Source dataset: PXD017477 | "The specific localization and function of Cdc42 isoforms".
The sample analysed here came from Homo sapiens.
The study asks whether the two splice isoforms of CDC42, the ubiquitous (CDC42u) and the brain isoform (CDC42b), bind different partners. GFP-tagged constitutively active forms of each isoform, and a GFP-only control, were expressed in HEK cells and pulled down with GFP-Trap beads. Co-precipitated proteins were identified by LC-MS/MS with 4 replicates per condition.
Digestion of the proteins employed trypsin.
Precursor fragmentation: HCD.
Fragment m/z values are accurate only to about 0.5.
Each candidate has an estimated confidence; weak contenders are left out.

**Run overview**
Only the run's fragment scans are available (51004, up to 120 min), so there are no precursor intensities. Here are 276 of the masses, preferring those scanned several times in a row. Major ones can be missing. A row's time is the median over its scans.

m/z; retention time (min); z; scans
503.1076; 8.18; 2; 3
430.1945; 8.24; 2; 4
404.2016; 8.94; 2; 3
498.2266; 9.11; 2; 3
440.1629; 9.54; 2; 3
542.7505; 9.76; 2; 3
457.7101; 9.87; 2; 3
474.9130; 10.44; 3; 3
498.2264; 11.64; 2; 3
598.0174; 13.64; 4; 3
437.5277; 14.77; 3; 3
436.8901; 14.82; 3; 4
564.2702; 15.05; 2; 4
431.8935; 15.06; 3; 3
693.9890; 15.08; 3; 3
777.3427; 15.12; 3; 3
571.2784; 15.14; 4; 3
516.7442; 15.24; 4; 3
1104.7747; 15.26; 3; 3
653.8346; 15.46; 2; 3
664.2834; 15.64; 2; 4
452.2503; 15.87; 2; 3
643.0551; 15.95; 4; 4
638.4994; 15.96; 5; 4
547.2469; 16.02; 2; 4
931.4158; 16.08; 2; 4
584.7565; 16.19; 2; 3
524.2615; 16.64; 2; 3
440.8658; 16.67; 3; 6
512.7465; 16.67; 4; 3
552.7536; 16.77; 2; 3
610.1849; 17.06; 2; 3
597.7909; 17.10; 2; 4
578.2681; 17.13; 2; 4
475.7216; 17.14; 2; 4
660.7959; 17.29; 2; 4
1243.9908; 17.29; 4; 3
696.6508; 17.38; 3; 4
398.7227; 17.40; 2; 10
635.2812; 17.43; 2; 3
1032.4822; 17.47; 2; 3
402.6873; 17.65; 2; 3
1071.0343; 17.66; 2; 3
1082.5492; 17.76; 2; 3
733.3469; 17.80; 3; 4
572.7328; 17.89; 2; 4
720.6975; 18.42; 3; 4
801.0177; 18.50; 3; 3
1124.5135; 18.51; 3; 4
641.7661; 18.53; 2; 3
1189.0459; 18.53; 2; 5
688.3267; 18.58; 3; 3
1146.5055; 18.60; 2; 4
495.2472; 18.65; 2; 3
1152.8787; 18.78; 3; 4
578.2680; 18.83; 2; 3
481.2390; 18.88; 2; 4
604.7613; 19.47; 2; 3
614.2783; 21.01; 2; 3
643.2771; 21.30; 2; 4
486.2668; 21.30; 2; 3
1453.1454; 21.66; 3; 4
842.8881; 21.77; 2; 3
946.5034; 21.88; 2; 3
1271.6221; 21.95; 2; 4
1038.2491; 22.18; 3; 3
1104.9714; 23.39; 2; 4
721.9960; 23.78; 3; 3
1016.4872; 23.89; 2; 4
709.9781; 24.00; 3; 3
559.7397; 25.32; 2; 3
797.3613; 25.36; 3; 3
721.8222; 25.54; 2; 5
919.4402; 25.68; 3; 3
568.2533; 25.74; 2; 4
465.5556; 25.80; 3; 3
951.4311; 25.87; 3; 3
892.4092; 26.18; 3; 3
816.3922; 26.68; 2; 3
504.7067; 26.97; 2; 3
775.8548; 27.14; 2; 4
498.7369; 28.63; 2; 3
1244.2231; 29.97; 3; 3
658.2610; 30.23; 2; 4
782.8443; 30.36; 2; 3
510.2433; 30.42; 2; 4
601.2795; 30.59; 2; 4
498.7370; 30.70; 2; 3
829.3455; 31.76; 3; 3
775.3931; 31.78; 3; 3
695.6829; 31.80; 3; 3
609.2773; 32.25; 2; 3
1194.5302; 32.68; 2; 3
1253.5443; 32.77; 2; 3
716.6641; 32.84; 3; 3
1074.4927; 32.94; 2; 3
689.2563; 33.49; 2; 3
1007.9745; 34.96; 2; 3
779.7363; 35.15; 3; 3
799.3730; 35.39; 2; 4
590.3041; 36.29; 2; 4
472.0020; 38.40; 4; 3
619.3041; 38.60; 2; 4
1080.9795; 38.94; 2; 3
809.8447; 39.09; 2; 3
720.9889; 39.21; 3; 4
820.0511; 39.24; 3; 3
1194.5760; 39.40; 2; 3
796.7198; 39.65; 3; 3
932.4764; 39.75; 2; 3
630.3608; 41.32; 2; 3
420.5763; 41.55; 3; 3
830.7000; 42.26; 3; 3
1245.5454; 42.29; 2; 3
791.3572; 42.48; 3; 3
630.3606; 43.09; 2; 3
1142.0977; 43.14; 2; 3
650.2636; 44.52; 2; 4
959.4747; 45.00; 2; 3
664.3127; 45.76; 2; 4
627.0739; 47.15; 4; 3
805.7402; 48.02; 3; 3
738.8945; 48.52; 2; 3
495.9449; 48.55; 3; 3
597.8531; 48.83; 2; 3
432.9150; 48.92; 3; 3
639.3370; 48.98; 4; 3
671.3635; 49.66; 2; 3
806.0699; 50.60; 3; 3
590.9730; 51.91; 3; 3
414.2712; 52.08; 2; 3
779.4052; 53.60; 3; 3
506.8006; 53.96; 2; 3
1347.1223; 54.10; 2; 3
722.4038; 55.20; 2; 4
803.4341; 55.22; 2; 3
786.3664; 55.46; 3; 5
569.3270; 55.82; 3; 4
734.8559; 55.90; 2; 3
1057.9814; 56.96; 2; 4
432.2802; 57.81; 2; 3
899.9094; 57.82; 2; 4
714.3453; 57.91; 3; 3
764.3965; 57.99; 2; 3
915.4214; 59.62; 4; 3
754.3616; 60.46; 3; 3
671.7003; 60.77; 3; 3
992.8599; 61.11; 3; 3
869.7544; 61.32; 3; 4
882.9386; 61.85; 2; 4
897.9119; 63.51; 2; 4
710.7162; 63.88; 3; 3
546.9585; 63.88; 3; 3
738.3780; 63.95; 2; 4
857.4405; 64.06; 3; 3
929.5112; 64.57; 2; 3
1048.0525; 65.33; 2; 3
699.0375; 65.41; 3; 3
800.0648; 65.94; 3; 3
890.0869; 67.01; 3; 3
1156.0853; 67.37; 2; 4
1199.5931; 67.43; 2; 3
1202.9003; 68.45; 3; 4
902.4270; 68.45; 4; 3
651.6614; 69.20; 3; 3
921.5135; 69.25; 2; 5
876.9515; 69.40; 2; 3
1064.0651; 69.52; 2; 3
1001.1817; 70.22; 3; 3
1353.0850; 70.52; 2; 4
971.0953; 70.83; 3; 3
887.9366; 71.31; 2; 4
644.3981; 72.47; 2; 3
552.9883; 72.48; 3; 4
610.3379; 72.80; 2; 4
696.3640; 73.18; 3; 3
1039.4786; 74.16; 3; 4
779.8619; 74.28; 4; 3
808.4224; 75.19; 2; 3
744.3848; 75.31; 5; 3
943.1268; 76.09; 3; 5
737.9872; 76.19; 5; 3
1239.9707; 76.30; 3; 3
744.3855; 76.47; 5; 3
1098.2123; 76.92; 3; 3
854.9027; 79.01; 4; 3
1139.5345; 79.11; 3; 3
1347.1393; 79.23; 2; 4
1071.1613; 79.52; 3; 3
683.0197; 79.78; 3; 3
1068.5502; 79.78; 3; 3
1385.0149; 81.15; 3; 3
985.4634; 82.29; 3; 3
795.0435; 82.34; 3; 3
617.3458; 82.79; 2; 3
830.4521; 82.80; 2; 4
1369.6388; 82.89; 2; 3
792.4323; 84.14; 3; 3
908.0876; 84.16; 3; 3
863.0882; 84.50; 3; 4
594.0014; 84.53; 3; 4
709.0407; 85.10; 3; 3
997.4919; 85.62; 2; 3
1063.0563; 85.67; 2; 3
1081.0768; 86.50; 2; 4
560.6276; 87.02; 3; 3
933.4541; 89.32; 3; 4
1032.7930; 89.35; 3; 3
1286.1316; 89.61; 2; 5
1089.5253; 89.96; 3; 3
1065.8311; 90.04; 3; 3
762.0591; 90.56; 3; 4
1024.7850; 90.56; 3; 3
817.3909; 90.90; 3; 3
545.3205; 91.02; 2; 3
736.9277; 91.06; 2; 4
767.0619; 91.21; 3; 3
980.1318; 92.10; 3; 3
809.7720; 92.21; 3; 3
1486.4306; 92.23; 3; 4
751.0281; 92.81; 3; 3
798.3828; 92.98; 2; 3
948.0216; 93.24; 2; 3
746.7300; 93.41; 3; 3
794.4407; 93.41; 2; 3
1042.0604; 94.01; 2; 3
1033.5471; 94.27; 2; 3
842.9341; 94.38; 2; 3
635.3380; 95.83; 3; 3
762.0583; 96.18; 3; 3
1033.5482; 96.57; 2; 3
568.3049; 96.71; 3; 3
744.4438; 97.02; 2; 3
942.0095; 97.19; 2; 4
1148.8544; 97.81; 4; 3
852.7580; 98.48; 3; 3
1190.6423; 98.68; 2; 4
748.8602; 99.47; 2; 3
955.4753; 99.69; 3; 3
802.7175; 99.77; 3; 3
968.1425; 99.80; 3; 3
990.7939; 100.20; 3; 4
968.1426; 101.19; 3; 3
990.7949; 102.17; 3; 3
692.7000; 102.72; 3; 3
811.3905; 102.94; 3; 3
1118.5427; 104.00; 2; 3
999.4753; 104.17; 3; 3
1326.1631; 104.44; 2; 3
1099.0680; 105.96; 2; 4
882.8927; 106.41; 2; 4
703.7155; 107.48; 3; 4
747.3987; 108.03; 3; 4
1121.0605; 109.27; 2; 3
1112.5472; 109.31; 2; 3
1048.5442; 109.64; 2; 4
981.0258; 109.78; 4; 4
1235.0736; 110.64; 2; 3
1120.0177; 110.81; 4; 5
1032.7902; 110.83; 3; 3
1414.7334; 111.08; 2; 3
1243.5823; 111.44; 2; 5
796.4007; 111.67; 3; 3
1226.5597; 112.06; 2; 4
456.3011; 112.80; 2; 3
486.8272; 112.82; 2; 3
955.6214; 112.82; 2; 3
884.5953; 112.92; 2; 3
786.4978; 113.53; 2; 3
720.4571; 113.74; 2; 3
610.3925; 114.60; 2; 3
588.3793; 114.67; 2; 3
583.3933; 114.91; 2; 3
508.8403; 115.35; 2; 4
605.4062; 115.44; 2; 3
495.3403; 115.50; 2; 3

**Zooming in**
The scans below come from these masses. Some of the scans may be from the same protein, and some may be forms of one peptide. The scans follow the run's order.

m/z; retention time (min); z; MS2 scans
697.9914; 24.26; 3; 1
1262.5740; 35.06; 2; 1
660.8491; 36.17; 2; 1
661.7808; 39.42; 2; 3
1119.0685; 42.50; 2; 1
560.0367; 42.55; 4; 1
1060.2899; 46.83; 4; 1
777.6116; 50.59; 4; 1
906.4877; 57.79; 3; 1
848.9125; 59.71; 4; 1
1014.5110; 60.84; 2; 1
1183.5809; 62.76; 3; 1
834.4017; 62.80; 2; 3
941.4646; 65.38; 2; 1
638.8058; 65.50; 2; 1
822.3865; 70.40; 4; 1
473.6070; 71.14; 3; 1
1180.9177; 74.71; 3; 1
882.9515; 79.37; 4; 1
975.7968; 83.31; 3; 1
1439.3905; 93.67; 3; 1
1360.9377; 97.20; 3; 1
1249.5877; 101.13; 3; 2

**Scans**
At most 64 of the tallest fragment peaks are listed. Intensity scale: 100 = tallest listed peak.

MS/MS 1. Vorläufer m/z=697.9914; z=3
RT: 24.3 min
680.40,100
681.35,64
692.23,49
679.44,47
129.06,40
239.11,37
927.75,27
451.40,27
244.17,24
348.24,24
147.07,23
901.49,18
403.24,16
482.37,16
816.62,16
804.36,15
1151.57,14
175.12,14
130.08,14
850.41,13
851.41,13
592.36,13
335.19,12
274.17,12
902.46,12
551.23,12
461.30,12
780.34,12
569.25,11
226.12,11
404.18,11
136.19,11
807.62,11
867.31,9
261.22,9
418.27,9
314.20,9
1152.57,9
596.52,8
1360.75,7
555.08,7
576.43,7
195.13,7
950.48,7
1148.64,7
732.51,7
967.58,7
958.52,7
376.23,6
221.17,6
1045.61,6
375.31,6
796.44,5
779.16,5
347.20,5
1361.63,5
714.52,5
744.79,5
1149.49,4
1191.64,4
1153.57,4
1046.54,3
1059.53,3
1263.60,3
Best candidate: HTHIDKPDCSGPPMDISNK
Estimated confidence: 0.90
Other possibilities: -
Protein: Transmembrane 9 superfamily member 2 (TM9SF2, Q99805)
Ion assignments: y1 147.07 | y2 261.22 | y3 348.24 | y4 461.30 | y7 804.36 | y8 901.49 | y8++ 451.40 | y9 958.52 | y10 1045.61 | y11 1148.64 | y12 1263.60 | y13 1360.75 | y13++ 680.40 | y14++ 744.79 | y17++ 927.75 | b2 239.11 | b3 376.23 | b6 732.51 | b11 1191.64 | b11++ 596.52 | b15++ 816.62 | y1-H2O 129.06 | y2-NH3 244.17 | b2-H2O 221.17 | parent-H2O+++ 692.23 | y8 iso1 902.46 | y10 iso1 1046.54 | y11 iso1 1149.49 | y13 iso1 1361.63

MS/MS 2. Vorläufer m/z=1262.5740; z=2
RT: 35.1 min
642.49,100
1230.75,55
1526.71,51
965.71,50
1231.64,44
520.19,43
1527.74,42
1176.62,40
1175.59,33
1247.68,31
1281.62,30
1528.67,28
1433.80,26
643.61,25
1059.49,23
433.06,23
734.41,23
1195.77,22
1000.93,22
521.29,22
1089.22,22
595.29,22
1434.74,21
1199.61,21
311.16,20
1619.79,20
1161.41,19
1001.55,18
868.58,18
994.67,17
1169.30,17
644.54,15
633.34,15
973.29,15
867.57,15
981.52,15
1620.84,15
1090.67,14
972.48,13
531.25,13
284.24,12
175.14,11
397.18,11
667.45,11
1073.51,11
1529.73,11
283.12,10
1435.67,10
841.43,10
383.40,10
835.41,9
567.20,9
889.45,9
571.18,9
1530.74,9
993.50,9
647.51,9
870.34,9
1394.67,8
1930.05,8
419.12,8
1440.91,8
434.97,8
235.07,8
Best candidate: M[+15.9949]SGECAPNVSVSVSTSHTTISGGGSR
Estimated confidence: 0.90
Other possibilities: -
Protein: Keratin, type II cytoskeletal 1 (KRT1, P04264) (or a close relative), a common contaminant
Ion assignments: y1 175.14 | y5 433.06 | y6 520.19 | y7 633.34 | y8 734.41 | y9 835.41 | y10 972.48 | y11 1059.49 | y13 1247.68 | y15 1433.80 | y17 1619.79 | y20 1930.05 | y20++ 965.71 | y21++ 1000.93 | b2 235.07 | b6 595.29 | b25++ 1175.59 | b11-H2O 1073.51 | b12-NH3 1161.41 | a6 567.20 | y15 iso1 1434.74 | y17 iso1 1620.84

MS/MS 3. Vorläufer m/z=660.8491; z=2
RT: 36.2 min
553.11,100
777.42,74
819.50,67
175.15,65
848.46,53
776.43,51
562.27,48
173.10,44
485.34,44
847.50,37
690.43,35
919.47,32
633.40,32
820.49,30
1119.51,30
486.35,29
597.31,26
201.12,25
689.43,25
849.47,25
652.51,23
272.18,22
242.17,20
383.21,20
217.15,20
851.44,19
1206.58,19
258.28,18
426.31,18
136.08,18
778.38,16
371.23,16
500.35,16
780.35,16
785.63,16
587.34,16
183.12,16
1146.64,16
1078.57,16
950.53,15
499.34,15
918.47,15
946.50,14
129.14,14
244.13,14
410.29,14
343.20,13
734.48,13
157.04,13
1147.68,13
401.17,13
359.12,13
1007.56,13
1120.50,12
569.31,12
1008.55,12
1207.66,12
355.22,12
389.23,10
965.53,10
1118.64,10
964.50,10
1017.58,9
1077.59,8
Best candidate: SEVRDLFVAER
Estimated confidence: 0.99
Other possibilities: -
Protein: Rho guanine nucleotide exchange factor 12 (ARHGEF12, Q9NZN5)
Ion assignments: y1 175.15 | y6 734.48 | y9++ 553.11 | b2 217.15 | b5 587.34 | b7 847.50 | b8 946.50 | b9 1017.58 | b10 1146.64 | b5-H2O 569.31 | b10 iso1 1147.68

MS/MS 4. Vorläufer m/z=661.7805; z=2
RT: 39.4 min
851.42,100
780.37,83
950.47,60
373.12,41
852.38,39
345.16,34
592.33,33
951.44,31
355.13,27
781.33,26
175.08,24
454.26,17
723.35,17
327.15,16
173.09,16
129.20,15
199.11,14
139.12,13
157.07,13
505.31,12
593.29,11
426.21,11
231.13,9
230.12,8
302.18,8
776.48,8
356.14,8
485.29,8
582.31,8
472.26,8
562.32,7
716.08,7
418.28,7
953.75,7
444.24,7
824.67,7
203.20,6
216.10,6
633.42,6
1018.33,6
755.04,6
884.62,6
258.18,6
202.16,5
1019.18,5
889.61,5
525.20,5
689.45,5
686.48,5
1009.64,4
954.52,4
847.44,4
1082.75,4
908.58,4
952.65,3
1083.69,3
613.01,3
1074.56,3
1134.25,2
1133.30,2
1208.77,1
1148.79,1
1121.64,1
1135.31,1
Best candidate: LCCEVCEAPAER
Estimated confidence: 0.65
Other possibilities: anything else 0.35
Protein: Zinc finger MYND domain-containing protein 12 (ZMYND12, Q9H0C1), if the peptide is right
Ion assignments: y1 175.08 | y4 472.26 | b7 780.37 | b8 851.42 | y1-H2O 157.07 | y4-H2O 454.26 | b2-H2O 199.11 | b3-H2O 302.18 | b6-H2O 633.42 | b7 iso1 781.33 | b8 iso1 852.38

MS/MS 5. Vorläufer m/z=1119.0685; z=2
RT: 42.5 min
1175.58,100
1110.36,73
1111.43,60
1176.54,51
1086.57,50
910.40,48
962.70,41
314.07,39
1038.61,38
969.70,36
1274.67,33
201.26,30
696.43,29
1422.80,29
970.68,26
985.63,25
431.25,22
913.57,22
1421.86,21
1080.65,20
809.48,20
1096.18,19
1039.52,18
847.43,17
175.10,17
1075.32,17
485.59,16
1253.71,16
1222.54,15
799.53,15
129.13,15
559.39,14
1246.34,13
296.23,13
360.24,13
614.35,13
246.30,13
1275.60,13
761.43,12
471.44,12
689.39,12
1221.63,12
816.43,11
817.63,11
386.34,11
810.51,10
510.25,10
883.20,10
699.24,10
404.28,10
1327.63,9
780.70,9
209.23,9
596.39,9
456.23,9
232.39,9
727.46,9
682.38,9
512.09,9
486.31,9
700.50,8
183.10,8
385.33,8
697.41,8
Best candidate: EAIVNSCVFVHQTLHQANAR
Estimated confidence: 0.90
Other possibilities: -
Protein: Cytoplasmic dynein 1 heavy chain 1 (DYNC1H1, Q14204)
Ion assignments: y1 175.10 | y2 246.30 | y3 360.24 | y4 431.25 | y5 559.39 | y6 696.43 | y7 809.48 | y8 910.40 | y9 1038.61 | y10 1175.58 | y11 1274.67 | y12 1421.86 | y17++ 962.70 | b2 201.26 | b3 314.07 | b6 614.35 | b8 816.43 | b12 1327.63 | b2-H2O 183.10 | b3-H2O 296.23 | b5-NH3 510.25 | b6-H2O 596.39 | b7-H2O 699.24 | b7-NH3 700.50 | b8-NH3 799.53 | a4 385.33 | a7 689.39 | parent-H2O++ 1110.36 | y6 iso1 697.41 | y7 iso1 810.51 | y9 iso1 1039.52 | y10 iso1 1176.54 | y11 iso1 1275.60

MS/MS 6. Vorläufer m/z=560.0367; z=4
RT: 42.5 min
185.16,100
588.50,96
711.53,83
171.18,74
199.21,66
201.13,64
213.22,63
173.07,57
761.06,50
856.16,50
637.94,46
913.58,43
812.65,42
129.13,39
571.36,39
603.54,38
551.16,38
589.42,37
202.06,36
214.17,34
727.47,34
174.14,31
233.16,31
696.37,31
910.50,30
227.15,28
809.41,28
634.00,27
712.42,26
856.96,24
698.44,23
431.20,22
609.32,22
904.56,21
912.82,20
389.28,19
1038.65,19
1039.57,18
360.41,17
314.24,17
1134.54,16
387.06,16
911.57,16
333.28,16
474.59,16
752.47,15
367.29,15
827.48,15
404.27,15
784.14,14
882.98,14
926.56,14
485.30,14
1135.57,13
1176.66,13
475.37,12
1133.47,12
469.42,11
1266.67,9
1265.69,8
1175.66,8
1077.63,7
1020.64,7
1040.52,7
Same neutral mass as scan 5, in a different charge state and at about the same time. Recurring here: that scan's b3, y3, y4, y6, y7, y8, y9 and y10.
Best candidate: EAIVNSCVFVHQTLHQANAR
Estimated confidence: 0.90
Other possibilities: -
Protein: Cytoplasmic dynein 1 heavy chain 1 (DYNC1H1, Q14204)
Ion assignments: y3 360.41 | y4 431.20 | y6 696.37 | y7 809.41 | y8 910.50 | y9 1038.65 | y10 1175.66 | y10++ 588.50 | y11++ 637.94 | y12++ 711.53 | y13++ 761.06 | y14++ 812.65 | y15++ 856.16 | y15+++ 571.36 | y16++ 912.82 | y16+++ 609.32 | b2 201.13 | b3 314.24 | y9-H2O 1020.64 | a2 173.07 | y8 iso1 911.57

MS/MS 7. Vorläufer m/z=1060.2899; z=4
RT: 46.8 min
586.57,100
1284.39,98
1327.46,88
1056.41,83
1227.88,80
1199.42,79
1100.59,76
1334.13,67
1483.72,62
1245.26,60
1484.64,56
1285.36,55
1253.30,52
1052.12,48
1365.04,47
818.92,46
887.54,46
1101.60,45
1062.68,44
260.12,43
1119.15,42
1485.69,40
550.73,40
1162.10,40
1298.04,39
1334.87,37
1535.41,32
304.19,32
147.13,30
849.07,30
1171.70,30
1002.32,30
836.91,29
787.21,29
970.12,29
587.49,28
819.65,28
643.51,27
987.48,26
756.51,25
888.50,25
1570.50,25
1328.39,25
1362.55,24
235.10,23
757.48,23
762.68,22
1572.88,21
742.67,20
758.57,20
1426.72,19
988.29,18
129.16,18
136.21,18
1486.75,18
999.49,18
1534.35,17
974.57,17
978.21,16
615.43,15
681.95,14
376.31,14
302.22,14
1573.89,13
Best candidate: AYLSAHLKETEQDRPSQNNTIGLVGQTDAPEVTREELK
Estimated confidence: 0.99
Other possibilities: -
Protein: Integrator complex subunit 2 (INTS2, Q9H0H0)
Ion assignments: y1 147.13 | y2 260.12 | y9 1100.59 | y10 1171.70 | y10++ 586.57 | y14 1572.88 | y14++ 787.21 | y27+++ 999.49 | y30+++ 1119.15 | y33+++ 1245.26 | b2 235.10 | b6 643.51 | b7 756.51 | b22++ 1227.88 | b22+++ 818.92 | b23++ 1284.39 | b24++ 1334.13 | b25++ 1362.55 | b26++ 1426.72 | b28++ 1534.35 | b37+++ 1365.04 | y1-H2O 129.16 | b17++ or y18++ 978.21 | b21++ or y32+++ 1199.42 | Y immonium 136.21 | y9 iso1 1101.60 | y14 iso1 1573.89

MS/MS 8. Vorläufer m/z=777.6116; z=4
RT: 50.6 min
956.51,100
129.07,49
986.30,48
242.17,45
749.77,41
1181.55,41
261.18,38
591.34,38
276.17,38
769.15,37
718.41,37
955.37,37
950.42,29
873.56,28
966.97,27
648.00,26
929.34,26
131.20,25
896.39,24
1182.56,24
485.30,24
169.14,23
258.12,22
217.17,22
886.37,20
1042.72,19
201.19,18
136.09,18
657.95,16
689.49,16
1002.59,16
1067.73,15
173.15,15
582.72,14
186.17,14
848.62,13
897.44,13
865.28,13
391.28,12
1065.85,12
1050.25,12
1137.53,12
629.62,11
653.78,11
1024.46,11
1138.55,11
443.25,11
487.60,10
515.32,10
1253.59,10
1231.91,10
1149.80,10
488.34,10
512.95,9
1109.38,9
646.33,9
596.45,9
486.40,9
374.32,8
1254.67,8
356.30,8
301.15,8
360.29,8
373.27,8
Best candidate: LQNGDLDHMIPQHCSSELDGKAPMVDEK
Estimated confidence: 0.90
Other possibilities: -
Protein: Metal cation symporter ZIP14 (SLC39A14, Q15043)
Ion assignments: y2 276.17 | y3 391.28 | y6 718.41 | y18++ 986.30 | y18+++ 657.95 | y19++ 1042.72 | b2 242.17 | b3 356.30 | b9 1024.46 | b9++ 512.95 | b10 1137.53 | b19++ 1067.73 | y1-H2O 129.07 | y2-H2O 258.12 | y3-H2O 373.27 | y16++ or b24+++ 873.56 | y26+++ or y9-H2O 956.51

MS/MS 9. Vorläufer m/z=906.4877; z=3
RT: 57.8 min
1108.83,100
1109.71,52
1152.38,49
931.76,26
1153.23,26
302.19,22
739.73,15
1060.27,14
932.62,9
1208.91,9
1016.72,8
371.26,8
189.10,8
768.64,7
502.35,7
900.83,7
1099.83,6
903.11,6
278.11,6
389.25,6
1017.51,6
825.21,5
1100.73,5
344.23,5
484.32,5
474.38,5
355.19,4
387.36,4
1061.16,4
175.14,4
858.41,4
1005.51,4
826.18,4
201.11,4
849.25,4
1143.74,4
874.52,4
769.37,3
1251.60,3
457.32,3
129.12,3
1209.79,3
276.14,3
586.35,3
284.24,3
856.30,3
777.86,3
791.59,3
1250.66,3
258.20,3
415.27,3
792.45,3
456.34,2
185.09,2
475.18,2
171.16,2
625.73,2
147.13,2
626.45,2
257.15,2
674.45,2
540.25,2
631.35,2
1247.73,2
Best candidate: not identified

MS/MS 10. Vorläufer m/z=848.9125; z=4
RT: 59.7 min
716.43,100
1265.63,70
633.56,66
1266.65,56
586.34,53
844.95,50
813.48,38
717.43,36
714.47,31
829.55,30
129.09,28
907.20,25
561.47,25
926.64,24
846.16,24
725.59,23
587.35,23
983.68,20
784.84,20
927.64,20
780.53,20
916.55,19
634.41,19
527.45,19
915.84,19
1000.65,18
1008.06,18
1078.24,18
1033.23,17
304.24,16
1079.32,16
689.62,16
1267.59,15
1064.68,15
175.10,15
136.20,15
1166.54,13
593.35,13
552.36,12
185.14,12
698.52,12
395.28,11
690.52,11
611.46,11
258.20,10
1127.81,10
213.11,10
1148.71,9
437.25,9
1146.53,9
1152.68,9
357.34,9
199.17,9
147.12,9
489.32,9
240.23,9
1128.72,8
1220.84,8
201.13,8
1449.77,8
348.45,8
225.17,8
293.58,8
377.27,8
Best candidate: EQHTDGTLKEVGEDYQIAIPDSHLPVSEER
Estimated confidence: 0.99
Other possibilities: -
Protein: Rho guanine nucleotide exchange factor 12 (ARHGEF12, Q9NZN5)
Ion assignments: y1 175.10 | y2 304.24 | y6 716.43 | y7 829.55 | y9++ 527.45 | y11 1265.63 | y11++ 633.56 | y13 1449.77 | y13++ 725.59 | y19++ 1078.24 | y20++ 1127.81 | b2 258.20 | b3 395.28 | b16++ 915.84 | b18++ 1008.06 | b19++ 1064.68 | b2-H2O 240.23 | b3-H2O 377.27 | b5-H2O 593.35 | b16-H2O++ 907.20 | Y immonium 136.20 | y6 iso1 717.43 | y11 iso1 1266.65

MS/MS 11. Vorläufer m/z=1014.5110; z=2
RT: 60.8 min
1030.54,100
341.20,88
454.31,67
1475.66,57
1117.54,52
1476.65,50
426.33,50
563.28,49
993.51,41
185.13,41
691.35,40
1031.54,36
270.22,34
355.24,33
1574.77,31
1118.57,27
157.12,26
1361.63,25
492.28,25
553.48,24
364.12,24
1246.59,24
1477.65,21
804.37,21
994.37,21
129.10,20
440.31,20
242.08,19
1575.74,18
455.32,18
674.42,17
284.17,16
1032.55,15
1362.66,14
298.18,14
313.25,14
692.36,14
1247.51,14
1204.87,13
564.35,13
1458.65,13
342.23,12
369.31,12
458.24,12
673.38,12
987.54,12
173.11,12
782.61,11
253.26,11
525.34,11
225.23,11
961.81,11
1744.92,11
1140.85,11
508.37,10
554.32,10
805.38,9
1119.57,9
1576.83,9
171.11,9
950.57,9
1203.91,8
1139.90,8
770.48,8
Best candidate: ALVGLVNDESPEIQAQCNK
Estimated confidence: 0.90
Other possibilities: -
Protein: TELO2-interacting protein 1 homolog (TTI1, O43156)
Ion assignments: y3 364.12 | y4 492.28 | y5 563.28 | y6 691.35 | y7 804.37 | y9 1030.54 | y10 1117.54 | y11 1246.59 | y12 1361.63 | y13 1475.66 | y14 1574.77 | y16 1744.92 | b2 185.13 | b3 284.17 | b4 341.20 | b5 454.31 | b6 553.48 | y1-H2O 129.10 | y6-H2O 673.38 | y13-NH3 1458.65 | a2 157.12 | a4 313.25 | a5 426.33 | a6 525.34 | b5 iso1 455.32 | b6 iso1 554.32 | y5 iso1 564.35 | y6 iso1 692.36 | y7 iso1 805.38 | y9 iso1 1031.54 | y10 iso1 1118.57 | y11 iso1 1247.51 | y12 iso1 1362.66 | y13 iso1 1476.65 | y14 iso1 1575.74

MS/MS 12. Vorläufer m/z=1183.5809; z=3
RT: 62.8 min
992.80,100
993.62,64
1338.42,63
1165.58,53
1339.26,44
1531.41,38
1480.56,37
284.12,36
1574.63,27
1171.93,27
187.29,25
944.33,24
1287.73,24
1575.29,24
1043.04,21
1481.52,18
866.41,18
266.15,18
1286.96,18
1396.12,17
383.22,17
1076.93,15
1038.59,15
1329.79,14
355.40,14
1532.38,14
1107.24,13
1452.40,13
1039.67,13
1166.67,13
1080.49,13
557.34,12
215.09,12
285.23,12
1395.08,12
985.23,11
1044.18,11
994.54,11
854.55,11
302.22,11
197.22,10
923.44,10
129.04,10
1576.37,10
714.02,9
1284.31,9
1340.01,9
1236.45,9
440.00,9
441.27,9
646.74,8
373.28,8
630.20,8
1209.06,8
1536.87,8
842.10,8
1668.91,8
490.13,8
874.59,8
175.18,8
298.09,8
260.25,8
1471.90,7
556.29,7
Best candidate: ITSVSTGNLCTEEQ[+0.9840]TPPPRPEAYPIPTQTYTR
Estimated confidence: 0.60
Other possibilities: ITSVSTGN[+0.9840]LCTEEQTPPPRPEAYPIPTQTYTR 0.15; anything else 0.25
Protein: Afadin (AFDN, P55196), if the peptide is right
Ion assignments under the best match: y1 175.18 | y7 866.41 | y8++ 490.13 | y13 1536.87 | y16++ 944.33 | y17++ 992.80 | y18++ 1043.04 | y20++ 1171.93 | y22++ 1286.96 | y23++ 1338.42 | y24++ 1395.08 | y25++ 1452.40 | y26++ 1480.56 | y27++ 1531.41 | y28++ 1574.63 | b2 215.09 | b3 302.22 | y23-H2O++ 1329.79 | y26-H2O++ 1471.90 | b2-H2O 197.22 | b3-H2O 284.12 | b4-H2O 383.22 | a2 187.29 | a4 373.28

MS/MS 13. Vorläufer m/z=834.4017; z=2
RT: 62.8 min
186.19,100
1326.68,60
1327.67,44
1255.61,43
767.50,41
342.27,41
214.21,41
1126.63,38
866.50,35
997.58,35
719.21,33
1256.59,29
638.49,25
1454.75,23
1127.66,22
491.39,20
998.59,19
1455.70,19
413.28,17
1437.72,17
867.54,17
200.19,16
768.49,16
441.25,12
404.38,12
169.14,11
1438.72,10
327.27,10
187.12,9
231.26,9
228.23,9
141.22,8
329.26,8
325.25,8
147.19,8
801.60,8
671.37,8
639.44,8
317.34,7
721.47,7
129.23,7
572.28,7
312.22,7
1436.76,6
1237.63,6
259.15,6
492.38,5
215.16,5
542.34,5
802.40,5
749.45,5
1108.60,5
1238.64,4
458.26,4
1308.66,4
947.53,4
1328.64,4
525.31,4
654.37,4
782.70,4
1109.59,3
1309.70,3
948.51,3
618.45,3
Best candidate: NVQAEEMVEFSSGLK
Estimated confidence: 0.99
Other possibilities: -
Protein: ATP synthase F(1) complex subunit alpha, mitochondrial (ATP5F1A, P25705)
Ion assignments: y1 147.19 | y3 317.34 | y4 404.38 | y5 491.39 | y6 638.49 | y7 767.50 | y8 866.50 | y9 997.58 | y10 1126.63 | y11 1255.61 | y12 1326.68 | y13 1454.75 | b2 214.21 | b3 342.27 | b4 413.28 | b5 542.34 | b6 671.37 | b7 802.40 | y1-H2O 129.23 | y7-H2O 749.45 | y10-H2O 1108.60 | y11-H2O 1237.63 | y12-H2O 1308.66 | y13-H2O 1436.76 | y13-NH3 1437.72 | b3-NH3 325.25 | b5-NH3 525.31 | b6-NH3 654.37 | a2 186.19 | y5 iso1 492.38 | y6 iso1 639.44 | y7 iso1 768.49 | y8 iso1 867.54 | y9 iso1 998.59 | y10 iso1 1127.66 | y11 iso1 1256.59 | y12 iso1 1327.67 | y13-NH3 iso1 1438.72 | y13 iso1 1455.70

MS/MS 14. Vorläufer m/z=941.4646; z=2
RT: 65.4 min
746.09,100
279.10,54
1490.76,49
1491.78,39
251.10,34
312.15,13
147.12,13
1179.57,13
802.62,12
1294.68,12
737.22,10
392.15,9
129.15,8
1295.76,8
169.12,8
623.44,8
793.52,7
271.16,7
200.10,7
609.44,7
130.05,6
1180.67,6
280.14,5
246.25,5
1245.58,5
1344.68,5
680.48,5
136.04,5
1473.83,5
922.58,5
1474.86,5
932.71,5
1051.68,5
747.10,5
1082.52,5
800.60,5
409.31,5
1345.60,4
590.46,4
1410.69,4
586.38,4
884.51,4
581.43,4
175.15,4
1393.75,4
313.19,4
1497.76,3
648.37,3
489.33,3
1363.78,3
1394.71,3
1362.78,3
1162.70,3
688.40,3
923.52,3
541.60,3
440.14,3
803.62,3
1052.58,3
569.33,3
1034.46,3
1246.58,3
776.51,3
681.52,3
Best candidate: DYIPVDQEELRDYVK
Estimated confidence: 0.99
Other possibilities: -
Protein: Cytoplasmic dynein 1 heavy chain 1 (DYNC1H1, Q14204)
Ion assignments: y1 147.12 | y2 246.25 | y3 409.31 | y5 680.48 | y6 793.52 | y7 922.58 | y8 1051.68 | y9 1179.57 | y9++ 590.46 | y10 1294.68 | y11 1393.75 | y12 1490.76 | y12++ 746.09 | y13++ 802.62 | b2 279.10 | b3 392.15 | b4 489.33 | y1-H2O 129.15 | y6-NH3 776.51 | y8-NH3 1034.46 | a2 251.10 | b12++ or y12-H2O++ 737.22 | Y immonium 136.04 | y5 iso1 681.52 | y7 iso1 923.52 | y8 iso1 1052.58 | y9 iso1 1180.67 | y10 iso1 1295.76 | y11 iso1 1394.71 | y12 iso1 1491.78

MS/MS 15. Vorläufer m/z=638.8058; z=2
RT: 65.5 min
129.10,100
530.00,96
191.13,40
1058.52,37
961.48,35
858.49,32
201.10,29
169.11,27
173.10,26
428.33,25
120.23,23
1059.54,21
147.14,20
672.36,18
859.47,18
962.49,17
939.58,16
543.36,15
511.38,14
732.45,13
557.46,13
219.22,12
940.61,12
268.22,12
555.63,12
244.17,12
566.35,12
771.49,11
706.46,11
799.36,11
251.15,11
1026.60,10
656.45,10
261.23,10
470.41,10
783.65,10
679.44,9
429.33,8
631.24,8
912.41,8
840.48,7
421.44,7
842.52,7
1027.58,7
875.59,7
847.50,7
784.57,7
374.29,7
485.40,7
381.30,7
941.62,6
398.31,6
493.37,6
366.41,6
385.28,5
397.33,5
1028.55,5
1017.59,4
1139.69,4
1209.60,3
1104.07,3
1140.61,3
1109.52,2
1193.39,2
Best candidate: AFPCWDEPAIK
Estimated confidence: 0.90
Other possibilities: -
Protein: Puromycin-sensitive aminopeptidase (NPEPPS, P55786)
Ion assignments: y1 147.14 | y4 428.33 | y5 557.46 | y6 672.36 | y7 858.49 | y8 961.48 | y9 1058.52 | y9++ 530.00 | b2 219.22 | b9 1017.59 | y1-H2O 129.10 | y7-H2O 840.48 | b2-H2O 201.10 | a2 191.13 | F immonium 120.23 | y4 iso1 429.33 | y7 iso1 859.47 | y8 iso1 962.49 | y9 iso1 1059.54

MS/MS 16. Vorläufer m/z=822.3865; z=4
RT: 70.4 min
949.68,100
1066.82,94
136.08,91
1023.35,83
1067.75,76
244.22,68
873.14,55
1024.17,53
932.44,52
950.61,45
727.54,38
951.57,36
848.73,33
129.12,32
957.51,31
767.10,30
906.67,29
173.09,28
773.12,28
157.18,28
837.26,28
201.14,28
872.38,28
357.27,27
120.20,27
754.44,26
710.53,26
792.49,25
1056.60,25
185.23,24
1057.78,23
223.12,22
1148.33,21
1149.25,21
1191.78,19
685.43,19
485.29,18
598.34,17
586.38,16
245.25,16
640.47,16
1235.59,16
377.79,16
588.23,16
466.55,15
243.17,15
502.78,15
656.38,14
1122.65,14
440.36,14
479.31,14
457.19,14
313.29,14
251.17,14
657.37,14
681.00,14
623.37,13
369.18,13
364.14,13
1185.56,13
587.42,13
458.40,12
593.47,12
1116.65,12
Best candidate: LRDSANANDVETVQQLLEDGADPCAADDKGR
Estimated confidence: 0.90
Other possibilities: -
Protein: Ankyrin repeat domain-containing protein 54 (ANKRD54, Q6NXT1)
Ion assignments: y9 932.44 | y12++ 588.23 | y15++ 767.10 | b2++ 136.08 | b9 957.51 | b9++ 479.31 | b11 1185.56 | b11++ 593.47 | y1-H2O 157.18 | y4-H2O 457.19 | a3 357.27 | y14++ or b7-H2O 710.53 | b10 or b19++ 1056.60

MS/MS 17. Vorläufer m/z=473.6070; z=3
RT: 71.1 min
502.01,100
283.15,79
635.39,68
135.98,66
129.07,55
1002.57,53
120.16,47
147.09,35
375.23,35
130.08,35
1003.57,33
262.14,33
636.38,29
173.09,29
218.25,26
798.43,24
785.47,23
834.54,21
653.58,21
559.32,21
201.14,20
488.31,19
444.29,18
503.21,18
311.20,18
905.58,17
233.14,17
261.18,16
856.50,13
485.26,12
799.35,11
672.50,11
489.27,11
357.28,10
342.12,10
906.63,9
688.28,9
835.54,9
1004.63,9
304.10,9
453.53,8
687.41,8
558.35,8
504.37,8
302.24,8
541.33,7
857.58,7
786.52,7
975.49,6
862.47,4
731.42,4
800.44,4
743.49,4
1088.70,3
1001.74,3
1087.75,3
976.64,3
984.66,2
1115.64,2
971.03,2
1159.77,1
Best candidate: LSCLPAFKDLIAK
Estimated confidence: 0.90
Other possibilities: -
Protein: Cytoplasmic dynein 1 heavy chain 1 (DYNC1H1, Q14204)
Ion assignments: y1 147.09 | y2 218.25 | y4 444.29 | y5 559.32 | y6 687.41 | y7 834.54 | y8 905.58 | y8++ 453.53 | y9 1002.57 | y9++ 502.01 | y10 1115.64 | y10++ 558.35 | y12++ 653.58 | b2 201.14 | b3 304.10 | b9 975.49 | b9++ 488.31 | b10 1088.70 | y1-H2O 129.07 | y5-H2O 541.33 | a2 173.09 | F immonium 120.16 | y7 iso1 835.54 | y8 iso1 906.63 | b9 iso1 976.64 | y9 iso1 1003.57

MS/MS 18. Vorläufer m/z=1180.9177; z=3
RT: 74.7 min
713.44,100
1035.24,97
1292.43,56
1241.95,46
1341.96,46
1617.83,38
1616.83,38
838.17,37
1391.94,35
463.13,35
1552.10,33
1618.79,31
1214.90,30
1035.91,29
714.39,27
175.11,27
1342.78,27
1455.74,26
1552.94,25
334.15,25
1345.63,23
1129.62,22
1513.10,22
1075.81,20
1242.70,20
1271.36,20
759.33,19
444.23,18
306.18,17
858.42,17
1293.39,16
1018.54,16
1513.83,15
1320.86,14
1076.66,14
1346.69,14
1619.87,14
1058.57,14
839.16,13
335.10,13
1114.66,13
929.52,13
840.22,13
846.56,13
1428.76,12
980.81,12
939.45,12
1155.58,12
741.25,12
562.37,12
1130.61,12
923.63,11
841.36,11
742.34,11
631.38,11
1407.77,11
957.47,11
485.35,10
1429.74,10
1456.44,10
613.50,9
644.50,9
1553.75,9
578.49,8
Best candidate: none found

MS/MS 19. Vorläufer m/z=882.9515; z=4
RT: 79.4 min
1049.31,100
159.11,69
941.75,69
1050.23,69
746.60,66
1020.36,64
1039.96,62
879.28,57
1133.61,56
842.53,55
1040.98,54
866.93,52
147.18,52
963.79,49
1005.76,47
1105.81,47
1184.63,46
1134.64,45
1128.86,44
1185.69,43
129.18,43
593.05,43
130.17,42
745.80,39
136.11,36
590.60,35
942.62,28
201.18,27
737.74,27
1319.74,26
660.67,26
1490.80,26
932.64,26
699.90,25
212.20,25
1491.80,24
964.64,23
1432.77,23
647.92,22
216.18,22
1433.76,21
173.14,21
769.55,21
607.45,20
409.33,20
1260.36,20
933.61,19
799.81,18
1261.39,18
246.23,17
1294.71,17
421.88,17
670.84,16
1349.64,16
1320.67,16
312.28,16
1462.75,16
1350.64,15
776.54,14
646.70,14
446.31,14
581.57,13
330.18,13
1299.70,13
Relative to scan 14, this peptide measures about 1646.86 Da heavier. Recurring here: that scan's y1, y2, y3, y9++, y10 and y12.
Best candidate: AMSRPILYSNWLSKDYIPVDQEELRDYVK
Estimated confidence: 0.99
Other possibilities: -
Protein: Cytoplasmic dynein 1 heavy chain 1 (DYNC1H1, Q14204)
Ion assignments: y1 147.18 | y2 246.23 | y3 409.33 | y9++ 590.60 | y10 1294.71 | y10++ 647.92 | y12 1490.80 | y15++ 941.75 | y16++ 1005.76 | y16+++ 670.84 | y17++ 1049.31 | y17+++ 699.90 | y18++ 1105.81 | y18+++ 737.74 | y19+++ 799.81 | b4 446.31 | b7 769.55 | b10 1133.61 | b11 1319.74 | b11++ 660.67 | b12 1432.77 | b16++ 963.79 | b17++ 1020.36 | y1-H2O 129.18 | y6-NH3 776.54 | b19+++ or y12++ 745.80 | b8 or y15-H2O++ 932.64 | Y immonium 136.11 | W immonium 159.11 | b10 iso1 1134.64 | b11 iso1 1320.67 | b12 iso1 1433.76 | y12 iso1 1491.80

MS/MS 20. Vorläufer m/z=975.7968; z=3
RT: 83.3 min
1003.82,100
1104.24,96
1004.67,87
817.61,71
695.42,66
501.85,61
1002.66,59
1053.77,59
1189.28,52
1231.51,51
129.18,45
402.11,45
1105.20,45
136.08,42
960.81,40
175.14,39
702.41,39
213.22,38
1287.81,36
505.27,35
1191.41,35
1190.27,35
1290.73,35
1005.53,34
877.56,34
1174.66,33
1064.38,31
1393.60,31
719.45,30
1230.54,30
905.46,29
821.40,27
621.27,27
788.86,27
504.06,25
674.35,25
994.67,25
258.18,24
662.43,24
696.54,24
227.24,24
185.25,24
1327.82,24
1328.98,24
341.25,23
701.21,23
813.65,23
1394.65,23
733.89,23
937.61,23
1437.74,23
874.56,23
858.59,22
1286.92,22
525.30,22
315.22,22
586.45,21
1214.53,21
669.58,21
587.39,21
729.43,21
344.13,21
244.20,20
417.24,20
Best candidate: DDNGFGLTVSGDNPVFVQSVKEDGAAMR
Estimated confidence: 0.99
Other possibilities: -
Protein: Rho guanine nucleotide exchange factor 12 (ARHGEF12, Q9NZN5)
Ion assignments: y1 175.14 | y5 505.27 | y8 877.56 | y11 1191.41 | y12 1290.73 | y13 1437.74 | y15++ 817.61 | y16++ 874.56 | y18++ 960.81 | y19++ 1003.82 | y20++ 1053.77 | y21++ 1104.24 | y23++ 1189.28 | y27+++ 937.61 | b4 402.11 | b14++ 695.42 | b7-H2O 701.21 | b24-H2O++ 1230.54 | y13++ or b7 719.45

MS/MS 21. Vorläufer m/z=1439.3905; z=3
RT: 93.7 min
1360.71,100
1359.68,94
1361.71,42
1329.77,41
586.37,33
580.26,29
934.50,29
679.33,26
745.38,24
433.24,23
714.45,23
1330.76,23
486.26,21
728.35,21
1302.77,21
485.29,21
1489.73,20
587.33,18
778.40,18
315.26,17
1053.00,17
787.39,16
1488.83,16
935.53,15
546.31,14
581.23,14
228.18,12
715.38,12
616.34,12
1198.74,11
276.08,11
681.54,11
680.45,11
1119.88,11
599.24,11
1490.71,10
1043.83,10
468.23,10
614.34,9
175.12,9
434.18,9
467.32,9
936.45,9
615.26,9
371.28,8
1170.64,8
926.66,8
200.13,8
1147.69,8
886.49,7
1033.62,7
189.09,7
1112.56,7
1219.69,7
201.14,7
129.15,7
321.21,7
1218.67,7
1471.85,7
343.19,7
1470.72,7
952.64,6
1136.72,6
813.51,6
Best candidate: VHGLRNVQAEEMVEFSSGLKGMSLNLEPDNVGVVVFGNDK as its M+1 isotope
Estimated confidence: 0.85
Other possibilities: anything else 0.15
Protein: ATP synthase F(1) complex subunit alpha, mitochondrial (ATP5F1A, P25705)
Ion assignments: y3++ 189.09 | y4 433.24 | y5 580.26 | y6 679.33 | y7 778.40 | y9 934.50 | y9++ 468.23 | y10 1033.62 | y11 1147.69 | y13 1359.68 | y14 1488.83 | y20++ 1053.00 | y38+++ 1360.71 | y1-H2O 129.15 | y14-H2O 1470.72 | b3-H2O 276.08 | b5-NH3 546.31 | b8-H2O 886.49 | y4 iso1 434.18 | y5 iso1 581.23 | y6 iso1 680.45 | y9 iso1 935.53

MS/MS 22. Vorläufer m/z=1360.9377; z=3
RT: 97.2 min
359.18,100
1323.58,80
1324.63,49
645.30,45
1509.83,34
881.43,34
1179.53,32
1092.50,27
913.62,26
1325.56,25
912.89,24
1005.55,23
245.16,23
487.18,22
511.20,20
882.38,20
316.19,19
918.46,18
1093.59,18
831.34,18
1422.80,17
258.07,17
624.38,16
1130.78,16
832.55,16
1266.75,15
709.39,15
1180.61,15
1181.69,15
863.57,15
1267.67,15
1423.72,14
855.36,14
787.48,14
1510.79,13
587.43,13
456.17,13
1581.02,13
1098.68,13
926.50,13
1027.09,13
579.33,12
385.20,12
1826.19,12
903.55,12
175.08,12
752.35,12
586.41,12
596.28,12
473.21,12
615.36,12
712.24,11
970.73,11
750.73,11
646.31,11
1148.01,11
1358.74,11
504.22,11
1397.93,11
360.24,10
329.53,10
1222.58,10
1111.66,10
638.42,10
Best candidate: MYTDIQEPM(ox)LNAAQEQFGGN(deam)PFASVGSSSSSGEGTQPSR as its M+1 isotope
Estimated confidence: 0.35
Other possibilities: MYTDIQEPM(ox)LNAAQEQFGGNPFASVGSSSSSGEGTQPSR as its M+2 isotope 0.30; MYTDIQEPM(ox)LNAAQEQ(deam)FGGNPFASVGSSSSSGEGTQPSR as its M+1 isotope 0.10; MYTDIQEPM(ox)LNAAQ(deam)EQFGGNPFASVGSSSSSGEGTQPSR as its M+1 isotope 0.10; anything else 0.15
Protein: Ubiquilin-2 (UBQLN2, Q9UHD9), if the peptide is right
Ion assignments under the best match: y1 175.08 | y3 359.18 | y4 487.18 | y6 645.30 | y8 831.34 | y9 918.46 | y10 1005.55 | y11 1092.50 | y12 1179.53 | y14 1323.58 | y15 1422.80 | y16 1509.83 | y19++ 912.89 | y20++ 970.73 | b4 511.20 | b5 624.38 | b6 752.35 | b7 881.43 | y2-NH3 245.16 | a5 596.28 | y3 iso1 360.24 | y6 iso1 646.31 | b7 iso1 882.38 | y11 iso1 1093.59 | y12 iso1 1180.61 | y14 iso1 1324.63 | y16 iso1 1510.79

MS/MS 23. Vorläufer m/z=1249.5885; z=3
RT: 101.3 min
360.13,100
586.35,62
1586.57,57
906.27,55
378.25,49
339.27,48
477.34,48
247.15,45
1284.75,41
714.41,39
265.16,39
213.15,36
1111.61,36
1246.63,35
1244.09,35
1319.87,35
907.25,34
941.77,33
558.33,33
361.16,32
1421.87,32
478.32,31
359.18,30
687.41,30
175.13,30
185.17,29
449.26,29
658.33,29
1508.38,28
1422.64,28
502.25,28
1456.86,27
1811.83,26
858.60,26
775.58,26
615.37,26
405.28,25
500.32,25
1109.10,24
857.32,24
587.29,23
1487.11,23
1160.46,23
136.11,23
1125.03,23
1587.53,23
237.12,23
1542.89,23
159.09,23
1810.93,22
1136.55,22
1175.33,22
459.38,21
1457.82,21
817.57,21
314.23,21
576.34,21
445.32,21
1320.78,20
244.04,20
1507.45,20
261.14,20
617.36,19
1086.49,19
Best candidate: YTIVVSATASDAAPLQYLAPYSGCSMGEYFRDN[+0.9840]GK
Estimated confidence: 0.65
Other possibilities: anything else 0.35
Protein: ATP synthase F(1) complex subunit alpha, mitochondrial (ATP5F1A, P25705), if the peptide is right
Ion assignments: y9 1086.49 | y17++ 941.77 | y23++ 1284.75 | y27++ 1456.86 | y28++ 1507.45 | y29++ 1542.89 | y30++ 1586.57 | b2 265.16 | b3 378.25 | b4 477.34 | b5 576.34 | b2-H2O 247.15 | b3-H2O 360.13 | b4-H2O 459.38 | b5-H2O 558.33 | b8-H2O 817.57 | a2 237.12 | a4 449.26 | y16++ or b9 906.27 | Y immonium 136.11 | b3-H2O iso1 361.16

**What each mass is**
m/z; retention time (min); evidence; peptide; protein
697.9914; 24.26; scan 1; HTHIDKPDCSGPPMDISNK; TM9SF2
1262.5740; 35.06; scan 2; M[+15.9949]SGECAPNVSVSVSTSHTTISGGGSR; KRT1 (or a close relative), a contaminant
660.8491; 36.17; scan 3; SEVRDLFVAER; ARHGEF12
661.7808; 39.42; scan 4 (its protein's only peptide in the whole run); LCCEVCEAPAER (uncertain); ZMYND12, if the peptide is right (rests on one peptide)
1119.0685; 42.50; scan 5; EAIVNSCVFVHQTLHQANAR; DYNC1H1
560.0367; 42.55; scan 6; EAIVNSCVFVHQTLHQANAR; DYNC1H1
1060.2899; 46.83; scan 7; AYLSAHLKETEQDRPSQNNTIGLVGQTDAPEVTREELK; INTS2
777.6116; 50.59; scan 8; LQNGDLDHMIPQHCSSELDGKAPMVDEK; SLC39A14
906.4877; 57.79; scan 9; unknown; -
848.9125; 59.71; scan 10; EQHTDGTLKEVGEDYQIAIPDSHLPVSEER; ARHGEF12
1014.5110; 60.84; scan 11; ALVGLVNDESPEIQAQCNK; TTI1
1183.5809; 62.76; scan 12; ITSVSTGNLCTEEQ[+0.9840]TPPPRPEAYPIPTQTYTR (uncertain); AFDN, if the peptide is right
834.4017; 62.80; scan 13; NVQAEEMVEFSSGLK; ATP5F1A
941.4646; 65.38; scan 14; DYIPVDQEELRDYVK; DYNC1H1
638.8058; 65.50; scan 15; AFPCWDEPAIK; NPEPPS
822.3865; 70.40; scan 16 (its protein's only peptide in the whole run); LRDSANANDVETVQQLLEDGADPCAADDKGR; ANKRD54 (rests on one peptide)
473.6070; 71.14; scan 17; LSCLPAFKDLIAK; DYNC1H1
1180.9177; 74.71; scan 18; unknown; -
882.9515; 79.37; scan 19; AMSRPILYSNWLSKDYIPVDQEELRDYVK; DYNC1H1
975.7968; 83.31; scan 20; DDNGFGLTVSGDNPVFVQSVKEDGAAMR; ARHGEF12
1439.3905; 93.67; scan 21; VHGLRNVQAEEMVEFSSGLKGMSLNLEPDNVGVVVFGNDK as its M+1 isotope; ATP5F1A
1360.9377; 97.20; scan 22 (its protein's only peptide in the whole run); MYTDIQEPM(ox)LNAAQEQFGGN(deam)PFASVGSSSSSGEGTQPSR as its M+1 isotope (only a guess); UBQLN2, if the peptide is right (rests on one peptide)
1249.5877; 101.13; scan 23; YTIVVSATASDAAPLQYLAPYSGCSMGEYFRDN[+0.9840]GK (uncertain); ATP5F1A, if the peptide is right

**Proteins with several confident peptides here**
- Scans 3, 10 and 20: 3 peptides of Rho guanine nucleotide exchange factor 12 (ARHGEF12, Q9NZN5). These scans cover residues 78-105, 1203-1213 and 1218-1247 of its 1544 residues.
- Scans 5, 6, 14, 17 and 19: 4 peptides of Cytoplasmic dynein 1 heavy chain 1 (DYNC1H1, Q14204). These scans cover residues 2866-2894, 3141-3160 and 3938-3950 of its 4646 residues.
- Scans 13 and 21: 2 peptides of ATP synthase F(1) complex subunit alpha, mitochondrial (ATP5F1A, P25705). These scans cover residues 84-123 of its 553 residues. Scan 23 may belong here too.